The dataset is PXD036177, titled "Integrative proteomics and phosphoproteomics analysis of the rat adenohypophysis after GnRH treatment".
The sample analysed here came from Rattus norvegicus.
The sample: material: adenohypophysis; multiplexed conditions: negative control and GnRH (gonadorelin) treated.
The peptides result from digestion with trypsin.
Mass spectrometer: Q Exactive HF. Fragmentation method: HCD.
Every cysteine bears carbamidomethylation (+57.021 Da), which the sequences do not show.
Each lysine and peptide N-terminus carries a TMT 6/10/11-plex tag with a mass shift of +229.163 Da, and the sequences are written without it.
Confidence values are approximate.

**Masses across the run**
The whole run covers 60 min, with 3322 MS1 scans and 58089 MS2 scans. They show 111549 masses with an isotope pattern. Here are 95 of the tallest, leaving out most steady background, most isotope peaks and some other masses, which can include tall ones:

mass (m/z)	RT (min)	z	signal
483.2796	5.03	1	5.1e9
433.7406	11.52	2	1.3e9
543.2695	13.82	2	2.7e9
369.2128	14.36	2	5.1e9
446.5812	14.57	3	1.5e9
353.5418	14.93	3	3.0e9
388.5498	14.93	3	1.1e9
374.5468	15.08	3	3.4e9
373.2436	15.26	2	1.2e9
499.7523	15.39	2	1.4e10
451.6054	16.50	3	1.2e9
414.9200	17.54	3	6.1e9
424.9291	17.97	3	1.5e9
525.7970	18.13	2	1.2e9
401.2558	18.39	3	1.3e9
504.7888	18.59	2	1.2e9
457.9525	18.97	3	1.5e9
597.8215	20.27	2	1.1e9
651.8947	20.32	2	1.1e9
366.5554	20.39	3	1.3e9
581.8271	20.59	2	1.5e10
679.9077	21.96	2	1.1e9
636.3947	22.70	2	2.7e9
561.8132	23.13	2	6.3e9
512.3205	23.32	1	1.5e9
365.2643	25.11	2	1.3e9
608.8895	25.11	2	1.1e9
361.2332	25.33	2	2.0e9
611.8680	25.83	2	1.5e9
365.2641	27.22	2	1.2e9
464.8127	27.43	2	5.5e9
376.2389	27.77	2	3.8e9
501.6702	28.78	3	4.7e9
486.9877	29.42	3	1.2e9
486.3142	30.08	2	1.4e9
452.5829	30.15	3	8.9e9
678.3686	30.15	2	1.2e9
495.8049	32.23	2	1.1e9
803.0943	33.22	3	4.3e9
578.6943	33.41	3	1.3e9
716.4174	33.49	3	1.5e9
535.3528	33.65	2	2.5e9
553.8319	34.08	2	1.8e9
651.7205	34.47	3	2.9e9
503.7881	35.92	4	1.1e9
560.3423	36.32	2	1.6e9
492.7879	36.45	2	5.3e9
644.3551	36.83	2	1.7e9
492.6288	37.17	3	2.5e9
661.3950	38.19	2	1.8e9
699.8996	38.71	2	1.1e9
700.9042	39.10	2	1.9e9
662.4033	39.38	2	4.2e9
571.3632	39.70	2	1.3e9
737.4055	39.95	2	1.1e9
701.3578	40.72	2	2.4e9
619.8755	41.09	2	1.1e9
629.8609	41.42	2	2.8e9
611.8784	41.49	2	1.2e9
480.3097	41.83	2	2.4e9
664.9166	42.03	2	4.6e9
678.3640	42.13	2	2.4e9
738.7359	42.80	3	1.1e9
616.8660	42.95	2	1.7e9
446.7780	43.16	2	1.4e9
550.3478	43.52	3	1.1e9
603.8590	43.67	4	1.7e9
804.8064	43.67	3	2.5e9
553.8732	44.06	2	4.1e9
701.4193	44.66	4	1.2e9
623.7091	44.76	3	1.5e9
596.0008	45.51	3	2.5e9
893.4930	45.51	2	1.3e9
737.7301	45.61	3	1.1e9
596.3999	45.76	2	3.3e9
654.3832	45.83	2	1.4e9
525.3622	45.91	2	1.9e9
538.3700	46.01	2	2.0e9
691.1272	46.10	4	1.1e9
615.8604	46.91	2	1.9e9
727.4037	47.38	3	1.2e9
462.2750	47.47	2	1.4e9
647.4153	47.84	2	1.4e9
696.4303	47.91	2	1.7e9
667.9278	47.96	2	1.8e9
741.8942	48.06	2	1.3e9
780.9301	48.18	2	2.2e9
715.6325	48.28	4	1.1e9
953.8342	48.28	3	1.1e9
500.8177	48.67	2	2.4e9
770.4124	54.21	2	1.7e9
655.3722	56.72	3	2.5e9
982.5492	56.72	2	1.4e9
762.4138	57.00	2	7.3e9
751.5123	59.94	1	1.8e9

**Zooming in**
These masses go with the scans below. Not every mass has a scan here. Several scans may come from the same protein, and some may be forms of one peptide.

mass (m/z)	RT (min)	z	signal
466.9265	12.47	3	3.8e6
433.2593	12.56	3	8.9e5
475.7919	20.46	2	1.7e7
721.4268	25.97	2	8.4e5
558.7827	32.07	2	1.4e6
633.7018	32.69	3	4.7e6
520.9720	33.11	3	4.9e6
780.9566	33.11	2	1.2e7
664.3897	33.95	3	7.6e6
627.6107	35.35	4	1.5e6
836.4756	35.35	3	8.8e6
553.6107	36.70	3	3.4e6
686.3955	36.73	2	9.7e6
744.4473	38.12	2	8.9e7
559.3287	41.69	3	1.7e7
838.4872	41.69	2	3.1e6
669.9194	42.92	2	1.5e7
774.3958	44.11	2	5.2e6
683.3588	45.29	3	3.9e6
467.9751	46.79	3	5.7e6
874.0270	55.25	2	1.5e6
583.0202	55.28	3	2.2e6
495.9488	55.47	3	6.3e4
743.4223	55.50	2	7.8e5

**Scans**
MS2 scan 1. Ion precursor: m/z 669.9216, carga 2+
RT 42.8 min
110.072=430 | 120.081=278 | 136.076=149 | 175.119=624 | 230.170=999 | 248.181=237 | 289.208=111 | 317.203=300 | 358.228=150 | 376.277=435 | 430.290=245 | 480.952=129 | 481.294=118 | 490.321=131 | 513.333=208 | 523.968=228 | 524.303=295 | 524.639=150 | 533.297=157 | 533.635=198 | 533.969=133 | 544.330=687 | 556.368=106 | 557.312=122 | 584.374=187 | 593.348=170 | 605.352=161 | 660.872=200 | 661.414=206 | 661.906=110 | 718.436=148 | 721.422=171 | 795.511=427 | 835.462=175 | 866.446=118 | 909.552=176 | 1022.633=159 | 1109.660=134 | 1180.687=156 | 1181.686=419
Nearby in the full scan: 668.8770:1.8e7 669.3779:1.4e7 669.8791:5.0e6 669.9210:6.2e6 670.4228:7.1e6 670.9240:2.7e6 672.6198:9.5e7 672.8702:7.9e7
Top candidate: SLNPPLTIVR
Assignment confidence: 0.90
Peak annotations: [(175.119, "y_1"), (230.170, "whole tag"), (289.208, "a_1"), (317.203, "b_1"), (430.290, "b_2"), (544.330, "b_3"), (584.374, "y_5-NH3"), (795.511, "y_7"), (909.552, "y_8"), (1022.633, "y_9")]

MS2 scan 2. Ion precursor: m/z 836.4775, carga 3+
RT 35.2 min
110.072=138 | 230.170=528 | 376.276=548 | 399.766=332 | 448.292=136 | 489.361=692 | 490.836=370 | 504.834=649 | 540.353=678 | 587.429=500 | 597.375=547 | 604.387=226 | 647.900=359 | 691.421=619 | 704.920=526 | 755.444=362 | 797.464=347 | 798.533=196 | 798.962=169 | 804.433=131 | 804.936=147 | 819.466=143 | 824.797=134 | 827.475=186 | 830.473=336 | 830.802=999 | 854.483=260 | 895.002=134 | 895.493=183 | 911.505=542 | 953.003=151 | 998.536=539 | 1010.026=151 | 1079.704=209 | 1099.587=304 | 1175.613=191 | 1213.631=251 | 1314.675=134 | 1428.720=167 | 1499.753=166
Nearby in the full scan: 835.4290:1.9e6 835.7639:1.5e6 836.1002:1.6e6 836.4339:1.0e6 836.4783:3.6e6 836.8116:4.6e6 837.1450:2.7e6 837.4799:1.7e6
Top candidate: KPNPLANTNTSGYSDLK
Assignment confidence: 0.99
Peak annotations: [(230.170, "whole tag"), (376.276, "y_1"), (399.766, "b_3^2"), (448.292, "b_4^2"), (489.361, "y_2"), (504.834, "b_5^2"), (540.353, "b_6^2"), (587.429, "b_1"), (597.375, "b_7^2"), (604.387, "y_3"), (647.900, "b_8^2"), (691.421, "y_4"), (704.920, "b_9^2"), (755.444, "b_10^2"), (798.533, "b_3"), (798.962, "b_11^2"), (827.475, "b_12^2"), (830.473, "prec-H2O^3"), (830.802, "prec-NH3^3"), (854.483, "y_5"), (911.505, "y_6"), (998.536, "y_7"), (1010.026, "b_15^2"), (1079.704, "b_6"), (1099.587, "y_8"), (1213.631, "y_9"), (1314.675, "y_10"), (1428.720, "y_11"), (1499.753, "y_12")]

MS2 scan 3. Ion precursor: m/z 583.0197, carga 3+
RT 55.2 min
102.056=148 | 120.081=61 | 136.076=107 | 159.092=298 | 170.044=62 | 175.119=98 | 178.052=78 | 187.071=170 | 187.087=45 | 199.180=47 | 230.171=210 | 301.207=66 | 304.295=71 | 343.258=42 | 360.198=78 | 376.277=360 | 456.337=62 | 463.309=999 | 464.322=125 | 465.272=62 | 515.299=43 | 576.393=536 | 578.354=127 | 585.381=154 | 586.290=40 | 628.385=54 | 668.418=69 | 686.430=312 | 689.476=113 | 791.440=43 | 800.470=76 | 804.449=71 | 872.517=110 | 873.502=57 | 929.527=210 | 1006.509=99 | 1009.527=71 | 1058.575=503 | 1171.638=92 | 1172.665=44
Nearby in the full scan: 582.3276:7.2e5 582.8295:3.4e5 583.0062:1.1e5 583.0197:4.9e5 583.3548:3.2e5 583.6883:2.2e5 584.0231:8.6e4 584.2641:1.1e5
Top candidate: ILETWGELLSK
Assignment confidence: 0.99
Peak annotations: [(102.056, "E immonium"), (159.092, "W immonium"), (187.071, "int GE"), (230.171, "whole tag"), (343.258, "b_1"), (376.277, "y_1"), (456.337, "b_2"), (463.309, "y_2"), (576.393, "y_3"), (585.381, "b_3"), (668.418, "b_4-H2O"), (686.430, "b_4"), (689.476, "y_4"), (872.517, "b_5"), (929.527, "b_6"), (1058.575, "b_7")]

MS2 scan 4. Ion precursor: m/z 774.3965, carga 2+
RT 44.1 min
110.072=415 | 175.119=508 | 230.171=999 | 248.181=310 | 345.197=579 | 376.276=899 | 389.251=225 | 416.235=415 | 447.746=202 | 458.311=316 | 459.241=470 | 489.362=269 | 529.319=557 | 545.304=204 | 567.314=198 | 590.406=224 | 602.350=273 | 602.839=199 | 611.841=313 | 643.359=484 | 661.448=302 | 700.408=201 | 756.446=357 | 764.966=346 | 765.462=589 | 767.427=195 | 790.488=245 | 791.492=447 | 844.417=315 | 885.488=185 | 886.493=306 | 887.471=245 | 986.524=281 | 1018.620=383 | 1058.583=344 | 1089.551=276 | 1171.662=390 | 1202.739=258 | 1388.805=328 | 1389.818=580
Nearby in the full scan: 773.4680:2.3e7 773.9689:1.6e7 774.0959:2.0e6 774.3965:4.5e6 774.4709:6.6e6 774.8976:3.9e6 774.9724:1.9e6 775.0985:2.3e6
Top candidate: NDQWAWETLR
Assignment confidence: 0.90
Peak annotations: [(175.119, "y_1"), (230.171, "whole tag"), (389.251, "y_3"), (459.241, "b_2"), (844.417, "b_5"), (1089.551, "y_8")]

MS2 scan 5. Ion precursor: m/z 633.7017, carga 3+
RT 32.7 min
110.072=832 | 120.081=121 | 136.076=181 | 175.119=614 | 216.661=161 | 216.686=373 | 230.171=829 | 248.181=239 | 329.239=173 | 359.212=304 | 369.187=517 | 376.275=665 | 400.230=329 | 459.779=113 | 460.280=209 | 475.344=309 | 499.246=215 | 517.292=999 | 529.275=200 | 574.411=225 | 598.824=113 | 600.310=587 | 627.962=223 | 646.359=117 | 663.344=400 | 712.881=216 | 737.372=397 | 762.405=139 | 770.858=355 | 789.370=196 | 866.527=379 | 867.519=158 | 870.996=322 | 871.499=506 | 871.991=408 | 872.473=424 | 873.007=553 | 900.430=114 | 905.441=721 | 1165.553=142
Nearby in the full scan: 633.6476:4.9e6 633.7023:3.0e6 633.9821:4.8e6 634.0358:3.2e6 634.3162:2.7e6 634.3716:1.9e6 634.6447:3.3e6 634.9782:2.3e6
Top candidate: MKAEDYEVVK
Assignment confidence: 0.99
Peak annotations: [(136.076, "Y immonium"), (230.171, "whole tag"), (376.275, "y_1"), (459.779, "b_4^2"), (475.344, "y_2"), (517.292, "b_5^2"), (574.411, "y_3"), (598.824, "b_6^2"), (663.344, "b_7^2"), (712.881, "b_8^2"), (762.405, "b_9^2"), (866.527, "y_5")]
Apparently also in the isolation window: VMWGSDPYHAEPQR (3+), giving y_1 175.119, y_3 400.230, b_2 460.280, y_4 529.275, y_5 600.310, b_3 646.359, y_6 737.372, y_7 900.430, b_6 905.441, b_8 1165.553

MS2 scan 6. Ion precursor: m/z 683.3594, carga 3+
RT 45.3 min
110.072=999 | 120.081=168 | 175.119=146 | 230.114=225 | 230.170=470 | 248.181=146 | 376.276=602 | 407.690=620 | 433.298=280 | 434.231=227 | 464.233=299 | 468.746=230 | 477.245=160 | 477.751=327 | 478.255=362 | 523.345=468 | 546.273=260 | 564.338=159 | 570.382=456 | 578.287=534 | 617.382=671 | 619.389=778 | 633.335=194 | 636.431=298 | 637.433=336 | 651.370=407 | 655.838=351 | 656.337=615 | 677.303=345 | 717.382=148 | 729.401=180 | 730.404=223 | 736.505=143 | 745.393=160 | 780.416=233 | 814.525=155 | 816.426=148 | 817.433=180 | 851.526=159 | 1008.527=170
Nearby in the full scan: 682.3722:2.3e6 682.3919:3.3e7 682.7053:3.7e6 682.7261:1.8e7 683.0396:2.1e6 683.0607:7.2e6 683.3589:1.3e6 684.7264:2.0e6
Top candidate: NSDMHLLDLESMGK
Assignment confidence: 0.99
Peak annotations: [(110.072, "H immonium"), (230.170, "whole tag"), (376.276, "y_1"), (407.690, "b_5^2"), (433.298, "y_2"), (464.233, "b_6^2"), (546.273, "b_3"), (564.338, "y_3"), (578.287, "b_8^2"), (651.370, "y_4"), (780.416, "y_5"), (1008.527, "y_7")]

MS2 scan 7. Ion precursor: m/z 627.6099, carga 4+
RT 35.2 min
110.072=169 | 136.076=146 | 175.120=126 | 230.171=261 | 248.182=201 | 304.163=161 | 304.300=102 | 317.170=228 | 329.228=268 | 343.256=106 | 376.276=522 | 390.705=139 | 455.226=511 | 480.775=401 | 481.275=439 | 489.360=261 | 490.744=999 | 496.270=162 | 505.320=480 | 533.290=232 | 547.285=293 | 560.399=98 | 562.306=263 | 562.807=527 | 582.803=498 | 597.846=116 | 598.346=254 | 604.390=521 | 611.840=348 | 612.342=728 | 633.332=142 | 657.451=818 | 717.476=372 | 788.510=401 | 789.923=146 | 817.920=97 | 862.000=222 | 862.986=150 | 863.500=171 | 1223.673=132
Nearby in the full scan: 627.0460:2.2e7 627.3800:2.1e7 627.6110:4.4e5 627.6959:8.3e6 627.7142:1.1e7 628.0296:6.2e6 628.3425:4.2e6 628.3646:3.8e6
The same neutral mass as scan 2, in a different charge state and at about the same time. The peaks in common include that scan's y_1, y_2 and y_3.
Top candidate: KPNPLANTNTSGYSDLK
Assignment confidence: 0.60
Could also be: anything else - 0.40
Peak annotations: [(136.076, "Y immonium"), (230.171, "whole tag"), (376.276, "y_1"), (489.360, "y_2"), (604.390, "y_3")]

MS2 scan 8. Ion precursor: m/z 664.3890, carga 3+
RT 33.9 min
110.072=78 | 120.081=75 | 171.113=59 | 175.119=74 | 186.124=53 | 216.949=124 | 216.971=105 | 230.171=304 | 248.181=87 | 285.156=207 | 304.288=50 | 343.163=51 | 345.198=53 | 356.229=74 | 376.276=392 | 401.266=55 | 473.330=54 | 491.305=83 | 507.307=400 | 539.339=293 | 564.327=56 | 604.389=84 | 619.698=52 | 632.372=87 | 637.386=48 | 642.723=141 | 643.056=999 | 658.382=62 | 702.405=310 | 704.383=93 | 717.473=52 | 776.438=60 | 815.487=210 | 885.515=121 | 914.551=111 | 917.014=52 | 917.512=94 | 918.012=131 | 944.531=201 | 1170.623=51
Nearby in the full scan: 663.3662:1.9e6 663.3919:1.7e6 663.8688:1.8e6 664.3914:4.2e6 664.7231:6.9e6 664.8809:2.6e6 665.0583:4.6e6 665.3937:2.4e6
Top candidate: DVKPDNM[Oxidation]LLDK
Assignment confidence: 0.99
Peak annotations: [(230.171, "whole tag"), (345.198, "b_1"), (376.276, "y_1"), (401.266, "b_3^2"), (491.305, "y_2"), (507.307, "b_5^2"), (564.327, "b_6^2"), (604.389, "y_3"), (643.056, "prec-CH4SO^3"), (658.382, "prec-H2O^3"), (717.473, "y_4"), (914.551, "y_6-CH4SO")]

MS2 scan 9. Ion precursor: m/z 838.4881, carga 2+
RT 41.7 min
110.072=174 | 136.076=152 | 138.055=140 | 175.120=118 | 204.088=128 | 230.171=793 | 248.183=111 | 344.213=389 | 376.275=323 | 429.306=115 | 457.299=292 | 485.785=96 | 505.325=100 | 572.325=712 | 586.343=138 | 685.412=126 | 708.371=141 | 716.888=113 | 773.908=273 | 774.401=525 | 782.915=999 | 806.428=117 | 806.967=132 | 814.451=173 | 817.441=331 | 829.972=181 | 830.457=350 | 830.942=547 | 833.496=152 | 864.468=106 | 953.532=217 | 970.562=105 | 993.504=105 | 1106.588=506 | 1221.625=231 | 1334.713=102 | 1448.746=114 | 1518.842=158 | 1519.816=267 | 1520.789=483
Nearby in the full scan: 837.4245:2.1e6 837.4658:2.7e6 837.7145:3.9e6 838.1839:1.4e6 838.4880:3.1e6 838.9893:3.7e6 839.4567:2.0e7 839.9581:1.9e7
Top candidate: NLESAVSQIEK
Assignment confidence: 0.99
Peak annotations: [(230.171, "whole tag"), (344.213, "b_1"), (376.275, "y_1"), (429.306, "a_2"), (457.299, "b_2"), (505.325, "y_2"), (586.343, "b_3"), (829.972, "prec-NH3^2"), (833.496, "y_5")]

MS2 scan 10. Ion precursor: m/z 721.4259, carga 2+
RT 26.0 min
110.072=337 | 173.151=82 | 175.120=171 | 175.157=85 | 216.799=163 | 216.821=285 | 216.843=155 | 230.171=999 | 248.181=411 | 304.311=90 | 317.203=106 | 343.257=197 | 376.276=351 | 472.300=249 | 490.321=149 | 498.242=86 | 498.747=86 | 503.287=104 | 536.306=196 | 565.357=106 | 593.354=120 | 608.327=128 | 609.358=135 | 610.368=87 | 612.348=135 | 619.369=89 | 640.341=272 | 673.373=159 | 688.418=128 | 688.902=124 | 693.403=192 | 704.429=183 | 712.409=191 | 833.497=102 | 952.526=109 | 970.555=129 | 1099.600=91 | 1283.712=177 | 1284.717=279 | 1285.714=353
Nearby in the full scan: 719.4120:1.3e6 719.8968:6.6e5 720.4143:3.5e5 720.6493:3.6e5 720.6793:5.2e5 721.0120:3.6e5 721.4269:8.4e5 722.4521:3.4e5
Top candidate: LEHLTENK
Assignment confidence: 0.99
Peak annotations: [(110.072, "H immonium"), (230.171, "whole tag"), (343.257, "b_1"), (376.276, "y_1"), (472.300, "b_2"), (490.321, "y_2"), (609.358, "b_3"), (619.369, "y_3"), (704.429, "b_4-H2O"), (833.497, "y_5"), (952.526, "b_6"), (970.555, "y_6"), (1099.600, "y_7")]

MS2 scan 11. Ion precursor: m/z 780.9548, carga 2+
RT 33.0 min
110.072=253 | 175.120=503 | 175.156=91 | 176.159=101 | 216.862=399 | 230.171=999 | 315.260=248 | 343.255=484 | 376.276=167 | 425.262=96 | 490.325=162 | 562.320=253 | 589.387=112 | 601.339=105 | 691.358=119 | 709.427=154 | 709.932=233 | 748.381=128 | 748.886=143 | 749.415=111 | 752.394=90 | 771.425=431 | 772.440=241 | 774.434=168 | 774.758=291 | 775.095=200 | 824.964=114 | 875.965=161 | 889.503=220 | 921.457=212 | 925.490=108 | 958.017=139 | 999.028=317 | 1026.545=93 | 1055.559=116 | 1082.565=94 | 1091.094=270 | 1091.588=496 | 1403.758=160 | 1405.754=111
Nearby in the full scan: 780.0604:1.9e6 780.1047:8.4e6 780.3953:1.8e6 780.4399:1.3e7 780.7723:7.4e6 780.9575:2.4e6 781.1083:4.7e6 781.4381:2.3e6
Top candidate: LEEANNALTK
Assignment confidence: 0.90
Peak annotations: [(230.171, "whole tag"), (315.260, "a_1"), (343.255, "b_1"), (376.276, "y_1"), (601.339, "b_3"), (772.440, "prec-NH3^2")]

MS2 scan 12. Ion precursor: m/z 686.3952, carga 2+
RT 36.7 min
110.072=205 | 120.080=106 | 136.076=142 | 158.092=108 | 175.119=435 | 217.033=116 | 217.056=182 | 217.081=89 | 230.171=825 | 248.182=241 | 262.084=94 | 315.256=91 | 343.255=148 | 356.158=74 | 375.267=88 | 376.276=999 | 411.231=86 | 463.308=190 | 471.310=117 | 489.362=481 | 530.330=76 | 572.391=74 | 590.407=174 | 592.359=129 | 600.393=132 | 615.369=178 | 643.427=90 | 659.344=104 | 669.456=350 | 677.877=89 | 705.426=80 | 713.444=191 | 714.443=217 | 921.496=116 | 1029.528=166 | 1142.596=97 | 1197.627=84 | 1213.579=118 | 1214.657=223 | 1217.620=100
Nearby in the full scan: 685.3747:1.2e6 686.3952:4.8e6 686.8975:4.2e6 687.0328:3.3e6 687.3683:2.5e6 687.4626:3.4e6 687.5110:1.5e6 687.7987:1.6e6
Top candidate: LQLELNQER
Assignment confidence: 0.99
Peak annotations: [(158.092, "y_1-NH3"), (175.119, "y_1"), (230.171, "whole tag"), (315.256, "a_1"), (343.255, "b_1"), (471.310, "b_2"), (659.344, "y_5"), (677.877, "prec-NH3^2"), (713.444, "b_4"), (1029.528, "y_8")]

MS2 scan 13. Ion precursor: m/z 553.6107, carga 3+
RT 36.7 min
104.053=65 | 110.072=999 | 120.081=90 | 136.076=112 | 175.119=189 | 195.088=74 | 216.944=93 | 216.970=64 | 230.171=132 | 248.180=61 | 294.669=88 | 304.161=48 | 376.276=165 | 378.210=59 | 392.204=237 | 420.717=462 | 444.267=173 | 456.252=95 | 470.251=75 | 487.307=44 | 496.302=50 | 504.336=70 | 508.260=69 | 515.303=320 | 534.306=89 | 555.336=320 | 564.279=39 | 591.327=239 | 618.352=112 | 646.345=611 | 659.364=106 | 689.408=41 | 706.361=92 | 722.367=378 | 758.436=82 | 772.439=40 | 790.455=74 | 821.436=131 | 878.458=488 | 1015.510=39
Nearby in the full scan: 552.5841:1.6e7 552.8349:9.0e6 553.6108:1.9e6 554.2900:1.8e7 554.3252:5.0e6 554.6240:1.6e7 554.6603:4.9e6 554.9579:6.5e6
Top candidate: RSDSAFFWEER
Assignment confidence: 0.90
Peak annotations: [(120.081, "F immonium"), (175.119, "y_1"), (230.171, "whole tag"), (294.669, "b_3^2"), (304.161, "y_2")]
Apparently also in the isolation window: VDAMHGVMGPYVR (3+), giving b_2 444.267, b_3 515.303, y_4 534.306, y_5 591.327, b_4 646.345, y_6 722.367, y_7 821.436, y_8 878.458, y_9 1015.510

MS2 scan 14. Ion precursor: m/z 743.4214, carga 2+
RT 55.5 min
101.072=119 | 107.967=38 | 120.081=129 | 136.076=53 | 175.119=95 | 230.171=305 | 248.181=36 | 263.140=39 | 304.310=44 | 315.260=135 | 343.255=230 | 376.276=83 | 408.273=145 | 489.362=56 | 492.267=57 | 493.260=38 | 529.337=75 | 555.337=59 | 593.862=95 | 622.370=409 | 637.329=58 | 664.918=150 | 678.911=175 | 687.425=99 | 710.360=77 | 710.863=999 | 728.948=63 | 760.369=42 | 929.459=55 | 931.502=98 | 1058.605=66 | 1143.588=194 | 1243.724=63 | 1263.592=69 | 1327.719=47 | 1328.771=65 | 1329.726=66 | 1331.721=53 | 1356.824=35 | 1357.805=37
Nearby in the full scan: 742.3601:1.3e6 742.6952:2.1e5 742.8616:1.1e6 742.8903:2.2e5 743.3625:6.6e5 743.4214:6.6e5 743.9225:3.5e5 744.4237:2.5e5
Top candidate: LPDIFSVYFR
Assignment confidence: 0.90
Peak annotations: [(120.081, "F immonium"), (136.076, "Y immonium"), (175.119, "y_1"), (230.171, "whole tag"), (315.260, "a_1"), (343.255, "b_1"), (555.337, "b_3"), (931.502, "y_7"), (1143.588, "y_9")]

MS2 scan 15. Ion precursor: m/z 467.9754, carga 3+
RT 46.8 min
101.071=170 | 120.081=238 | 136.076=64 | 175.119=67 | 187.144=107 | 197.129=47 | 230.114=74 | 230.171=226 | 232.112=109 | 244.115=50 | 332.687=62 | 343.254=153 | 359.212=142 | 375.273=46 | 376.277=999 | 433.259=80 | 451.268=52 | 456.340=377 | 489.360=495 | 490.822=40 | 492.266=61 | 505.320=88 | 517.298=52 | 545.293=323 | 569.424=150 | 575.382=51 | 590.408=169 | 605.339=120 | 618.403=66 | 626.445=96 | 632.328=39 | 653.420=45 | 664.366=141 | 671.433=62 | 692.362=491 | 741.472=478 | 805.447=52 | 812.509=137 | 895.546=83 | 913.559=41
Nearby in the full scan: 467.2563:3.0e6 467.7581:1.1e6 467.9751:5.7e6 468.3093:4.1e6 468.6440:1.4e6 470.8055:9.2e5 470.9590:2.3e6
Top candidate: ILLQSELK
Assignment confidence: 0.99
Peak annotations: [(101.071, "Q immonium"), (230.171, "whole tag"), (343.254, "b_1"), (376.277, "y_1"), (456.340, "b_2"), (489.360, "y_2"), (569.424, "b_3"), (618.403, "y_3"), (895.546, "b_6-H2O"), (913.559, "b_6")]

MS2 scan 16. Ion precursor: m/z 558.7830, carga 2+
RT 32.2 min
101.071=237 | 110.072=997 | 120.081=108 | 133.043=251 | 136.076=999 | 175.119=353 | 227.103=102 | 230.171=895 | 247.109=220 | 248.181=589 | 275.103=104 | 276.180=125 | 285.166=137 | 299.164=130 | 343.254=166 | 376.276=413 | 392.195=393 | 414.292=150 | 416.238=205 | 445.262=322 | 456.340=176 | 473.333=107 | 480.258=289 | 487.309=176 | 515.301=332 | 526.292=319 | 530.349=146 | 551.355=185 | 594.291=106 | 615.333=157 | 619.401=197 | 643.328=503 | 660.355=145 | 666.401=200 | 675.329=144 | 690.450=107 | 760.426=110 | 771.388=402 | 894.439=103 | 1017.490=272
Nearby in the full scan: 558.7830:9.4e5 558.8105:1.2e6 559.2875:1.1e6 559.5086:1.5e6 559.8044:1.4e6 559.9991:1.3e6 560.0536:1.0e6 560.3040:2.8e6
Top candidate: no confident match

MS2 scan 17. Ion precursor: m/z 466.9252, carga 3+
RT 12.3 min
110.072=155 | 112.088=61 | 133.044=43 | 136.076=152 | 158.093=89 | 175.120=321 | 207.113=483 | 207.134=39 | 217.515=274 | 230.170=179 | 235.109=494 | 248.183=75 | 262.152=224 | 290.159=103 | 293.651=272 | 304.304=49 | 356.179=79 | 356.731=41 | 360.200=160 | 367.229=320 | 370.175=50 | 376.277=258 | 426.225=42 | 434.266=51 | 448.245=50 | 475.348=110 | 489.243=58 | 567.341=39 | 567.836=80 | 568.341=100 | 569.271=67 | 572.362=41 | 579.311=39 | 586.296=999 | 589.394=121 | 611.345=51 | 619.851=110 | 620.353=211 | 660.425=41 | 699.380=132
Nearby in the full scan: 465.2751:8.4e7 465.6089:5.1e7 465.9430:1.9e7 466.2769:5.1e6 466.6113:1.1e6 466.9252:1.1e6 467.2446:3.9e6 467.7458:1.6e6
Top candidate: HPDCANVK
Assignment confidence: 0.99
Peak annotations: [(110.072, "H immonium"), (133.044, "C(cam) immonium"), (230.170, "whole tag"), (290.159, "b_3^2"), (367.229, "b_1"), (370.175, "b_4^2"), (376.277, "y_1"), (475.348, "y_2"), (572.362, "y_3-NH3"), (579.311, "b_3"), (589.394, "y_3"), (660.425, "y_4")]

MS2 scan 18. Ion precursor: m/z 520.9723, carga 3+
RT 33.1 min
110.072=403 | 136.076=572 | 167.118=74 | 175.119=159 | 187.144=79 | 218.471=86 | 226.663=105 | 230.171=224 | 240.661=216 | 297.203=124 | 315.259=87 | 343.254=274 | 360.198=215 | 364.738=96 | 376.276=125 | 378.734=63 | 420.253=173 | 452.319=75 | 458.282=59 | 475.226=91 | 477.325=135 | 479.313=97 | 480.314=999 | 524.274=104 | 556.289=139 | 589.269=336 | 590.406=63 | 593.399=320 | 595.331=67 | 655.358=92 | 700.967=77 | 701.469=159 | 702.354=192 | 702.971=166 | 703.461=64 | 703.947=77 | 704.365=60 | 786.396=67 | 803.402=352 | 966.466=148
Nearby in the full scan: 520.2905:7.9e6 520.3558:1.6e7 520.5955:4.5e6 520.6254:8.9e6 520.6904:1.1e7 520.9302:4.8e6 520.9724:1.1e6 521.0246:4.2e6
Top candidate: LEEANNALTK
Assignment confidence: 0.90
Peak annotations: [(230.171, "whole tag"), (315.259, "a_1"), (343.254, "b_1"), (376.276, "y_1"), (477.325, "y_2"), (590.406, "y_3")]
Apparently also in the isolation window: IHLYTLNDNAR (3+), giving y_1 175.119, y_3 360.198, y_4 475.226, b_2 480.314, y_5 589.269, b_3 593.399, y_6 702.354, y_7 803.402, y_8 966.466

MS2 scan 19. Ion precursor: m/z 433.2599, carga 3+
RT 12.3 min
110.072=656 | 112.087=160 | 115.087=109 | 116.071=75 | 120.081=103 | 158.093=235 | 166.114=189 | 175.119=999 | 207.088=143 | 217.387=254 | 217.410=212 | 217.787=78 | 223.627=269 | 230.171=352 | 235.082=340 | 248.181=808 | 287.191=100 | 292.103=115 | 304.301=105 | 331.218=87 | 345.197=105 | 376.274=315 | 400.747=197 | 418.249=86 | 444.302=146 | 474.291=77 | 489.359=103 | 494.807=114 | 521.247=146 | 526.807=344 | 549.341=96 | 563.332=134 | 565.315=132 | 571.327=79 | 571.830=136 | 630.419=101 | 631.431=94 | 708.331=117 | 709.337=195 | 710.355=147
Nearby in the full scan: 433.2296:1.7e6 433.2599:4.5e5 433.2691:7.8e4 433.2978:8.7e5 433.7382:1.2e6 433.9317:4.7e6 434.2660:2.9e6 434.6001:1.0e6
Top candidate: unassigned

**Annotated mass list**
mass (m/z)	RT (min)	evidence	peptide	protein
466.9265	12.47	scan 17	HPDCANVK	Trip12
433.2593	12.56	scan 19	unknown	-
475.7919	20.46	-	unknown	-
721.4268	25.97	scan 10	LEHLTENK	Rock1
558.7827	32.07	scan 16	unknown	-
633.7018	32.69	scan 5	MKAEDYEVVK	Rock1
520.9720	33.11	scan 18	LEEANNALTK	Rock1
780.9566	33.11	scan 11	LEEANNALTK	Rock1
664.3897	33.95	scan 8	DVKPDNM[Oxidation]LLDK	Rock1 (or a close relative)
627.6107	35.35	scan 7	KPNPLANTNTSGYSDLK (uncertain)	Trip12, if the peptide is right
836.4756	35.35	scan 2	KPNPLANTNTSGYSDLK	Trip12
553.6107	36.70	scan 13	RSDSAFFWEER	Rock1 (or a close relative)
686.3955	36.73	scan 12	LQLELNQER	Rock1
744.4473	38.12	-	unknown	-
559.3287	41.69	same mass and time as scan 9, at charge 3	NLESAVSQIEK	Rock1
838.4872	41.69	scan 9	NLESAVSQIEK	Rock1
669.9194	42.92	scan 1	SLNPPLTIVR	Trip12
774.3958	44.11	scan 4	NDQWAWETLR	Rock1
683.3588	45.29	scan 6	NSDMHLLDLESMGK	Rabgap1
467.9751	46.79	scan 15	ILLQSELK	Rock1
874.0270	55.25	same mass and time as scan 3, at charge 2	ILETWGELLSK	Rabgap1
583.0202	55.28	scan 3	ILETWGELLSK	Rabgap1
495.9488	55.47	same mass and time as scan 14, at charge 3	LPDIFSVYFR	Trip12
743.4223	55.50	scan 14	LPDIFSVYFR	Trip12

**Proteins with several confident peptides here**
- Scans 1, 2, 14 and 17: 4 peptides of E3 ubiquitin-protein ligase TRIP12 (Trip12, F1LP64). These scans cover residues 832-848, 946-955, 1306-1313 and 1964-1973 of its 2025 residues. Scan 7 may belong here too.
- Scans 3 and 6: 2 peptides of RAB GTPase activating protein 1 (Rabgap1, D3ZX42). These scans cover residues 355-368 and 533-543 of its 1065 residues.
- Scans 4, 5, 8, 9, 10, 11, 12, 13, 15 and 18: 9 peptides of Rho-associated protein kinase 1 (Rock1, Q63644). These scans cover residues 71-80, 115-125, 198-208, 340-349, 476-486, 755-762, 784-791, 941-950 and 1037-1045 of its 1369 residues. 2 of the peptides could also come from a close relative.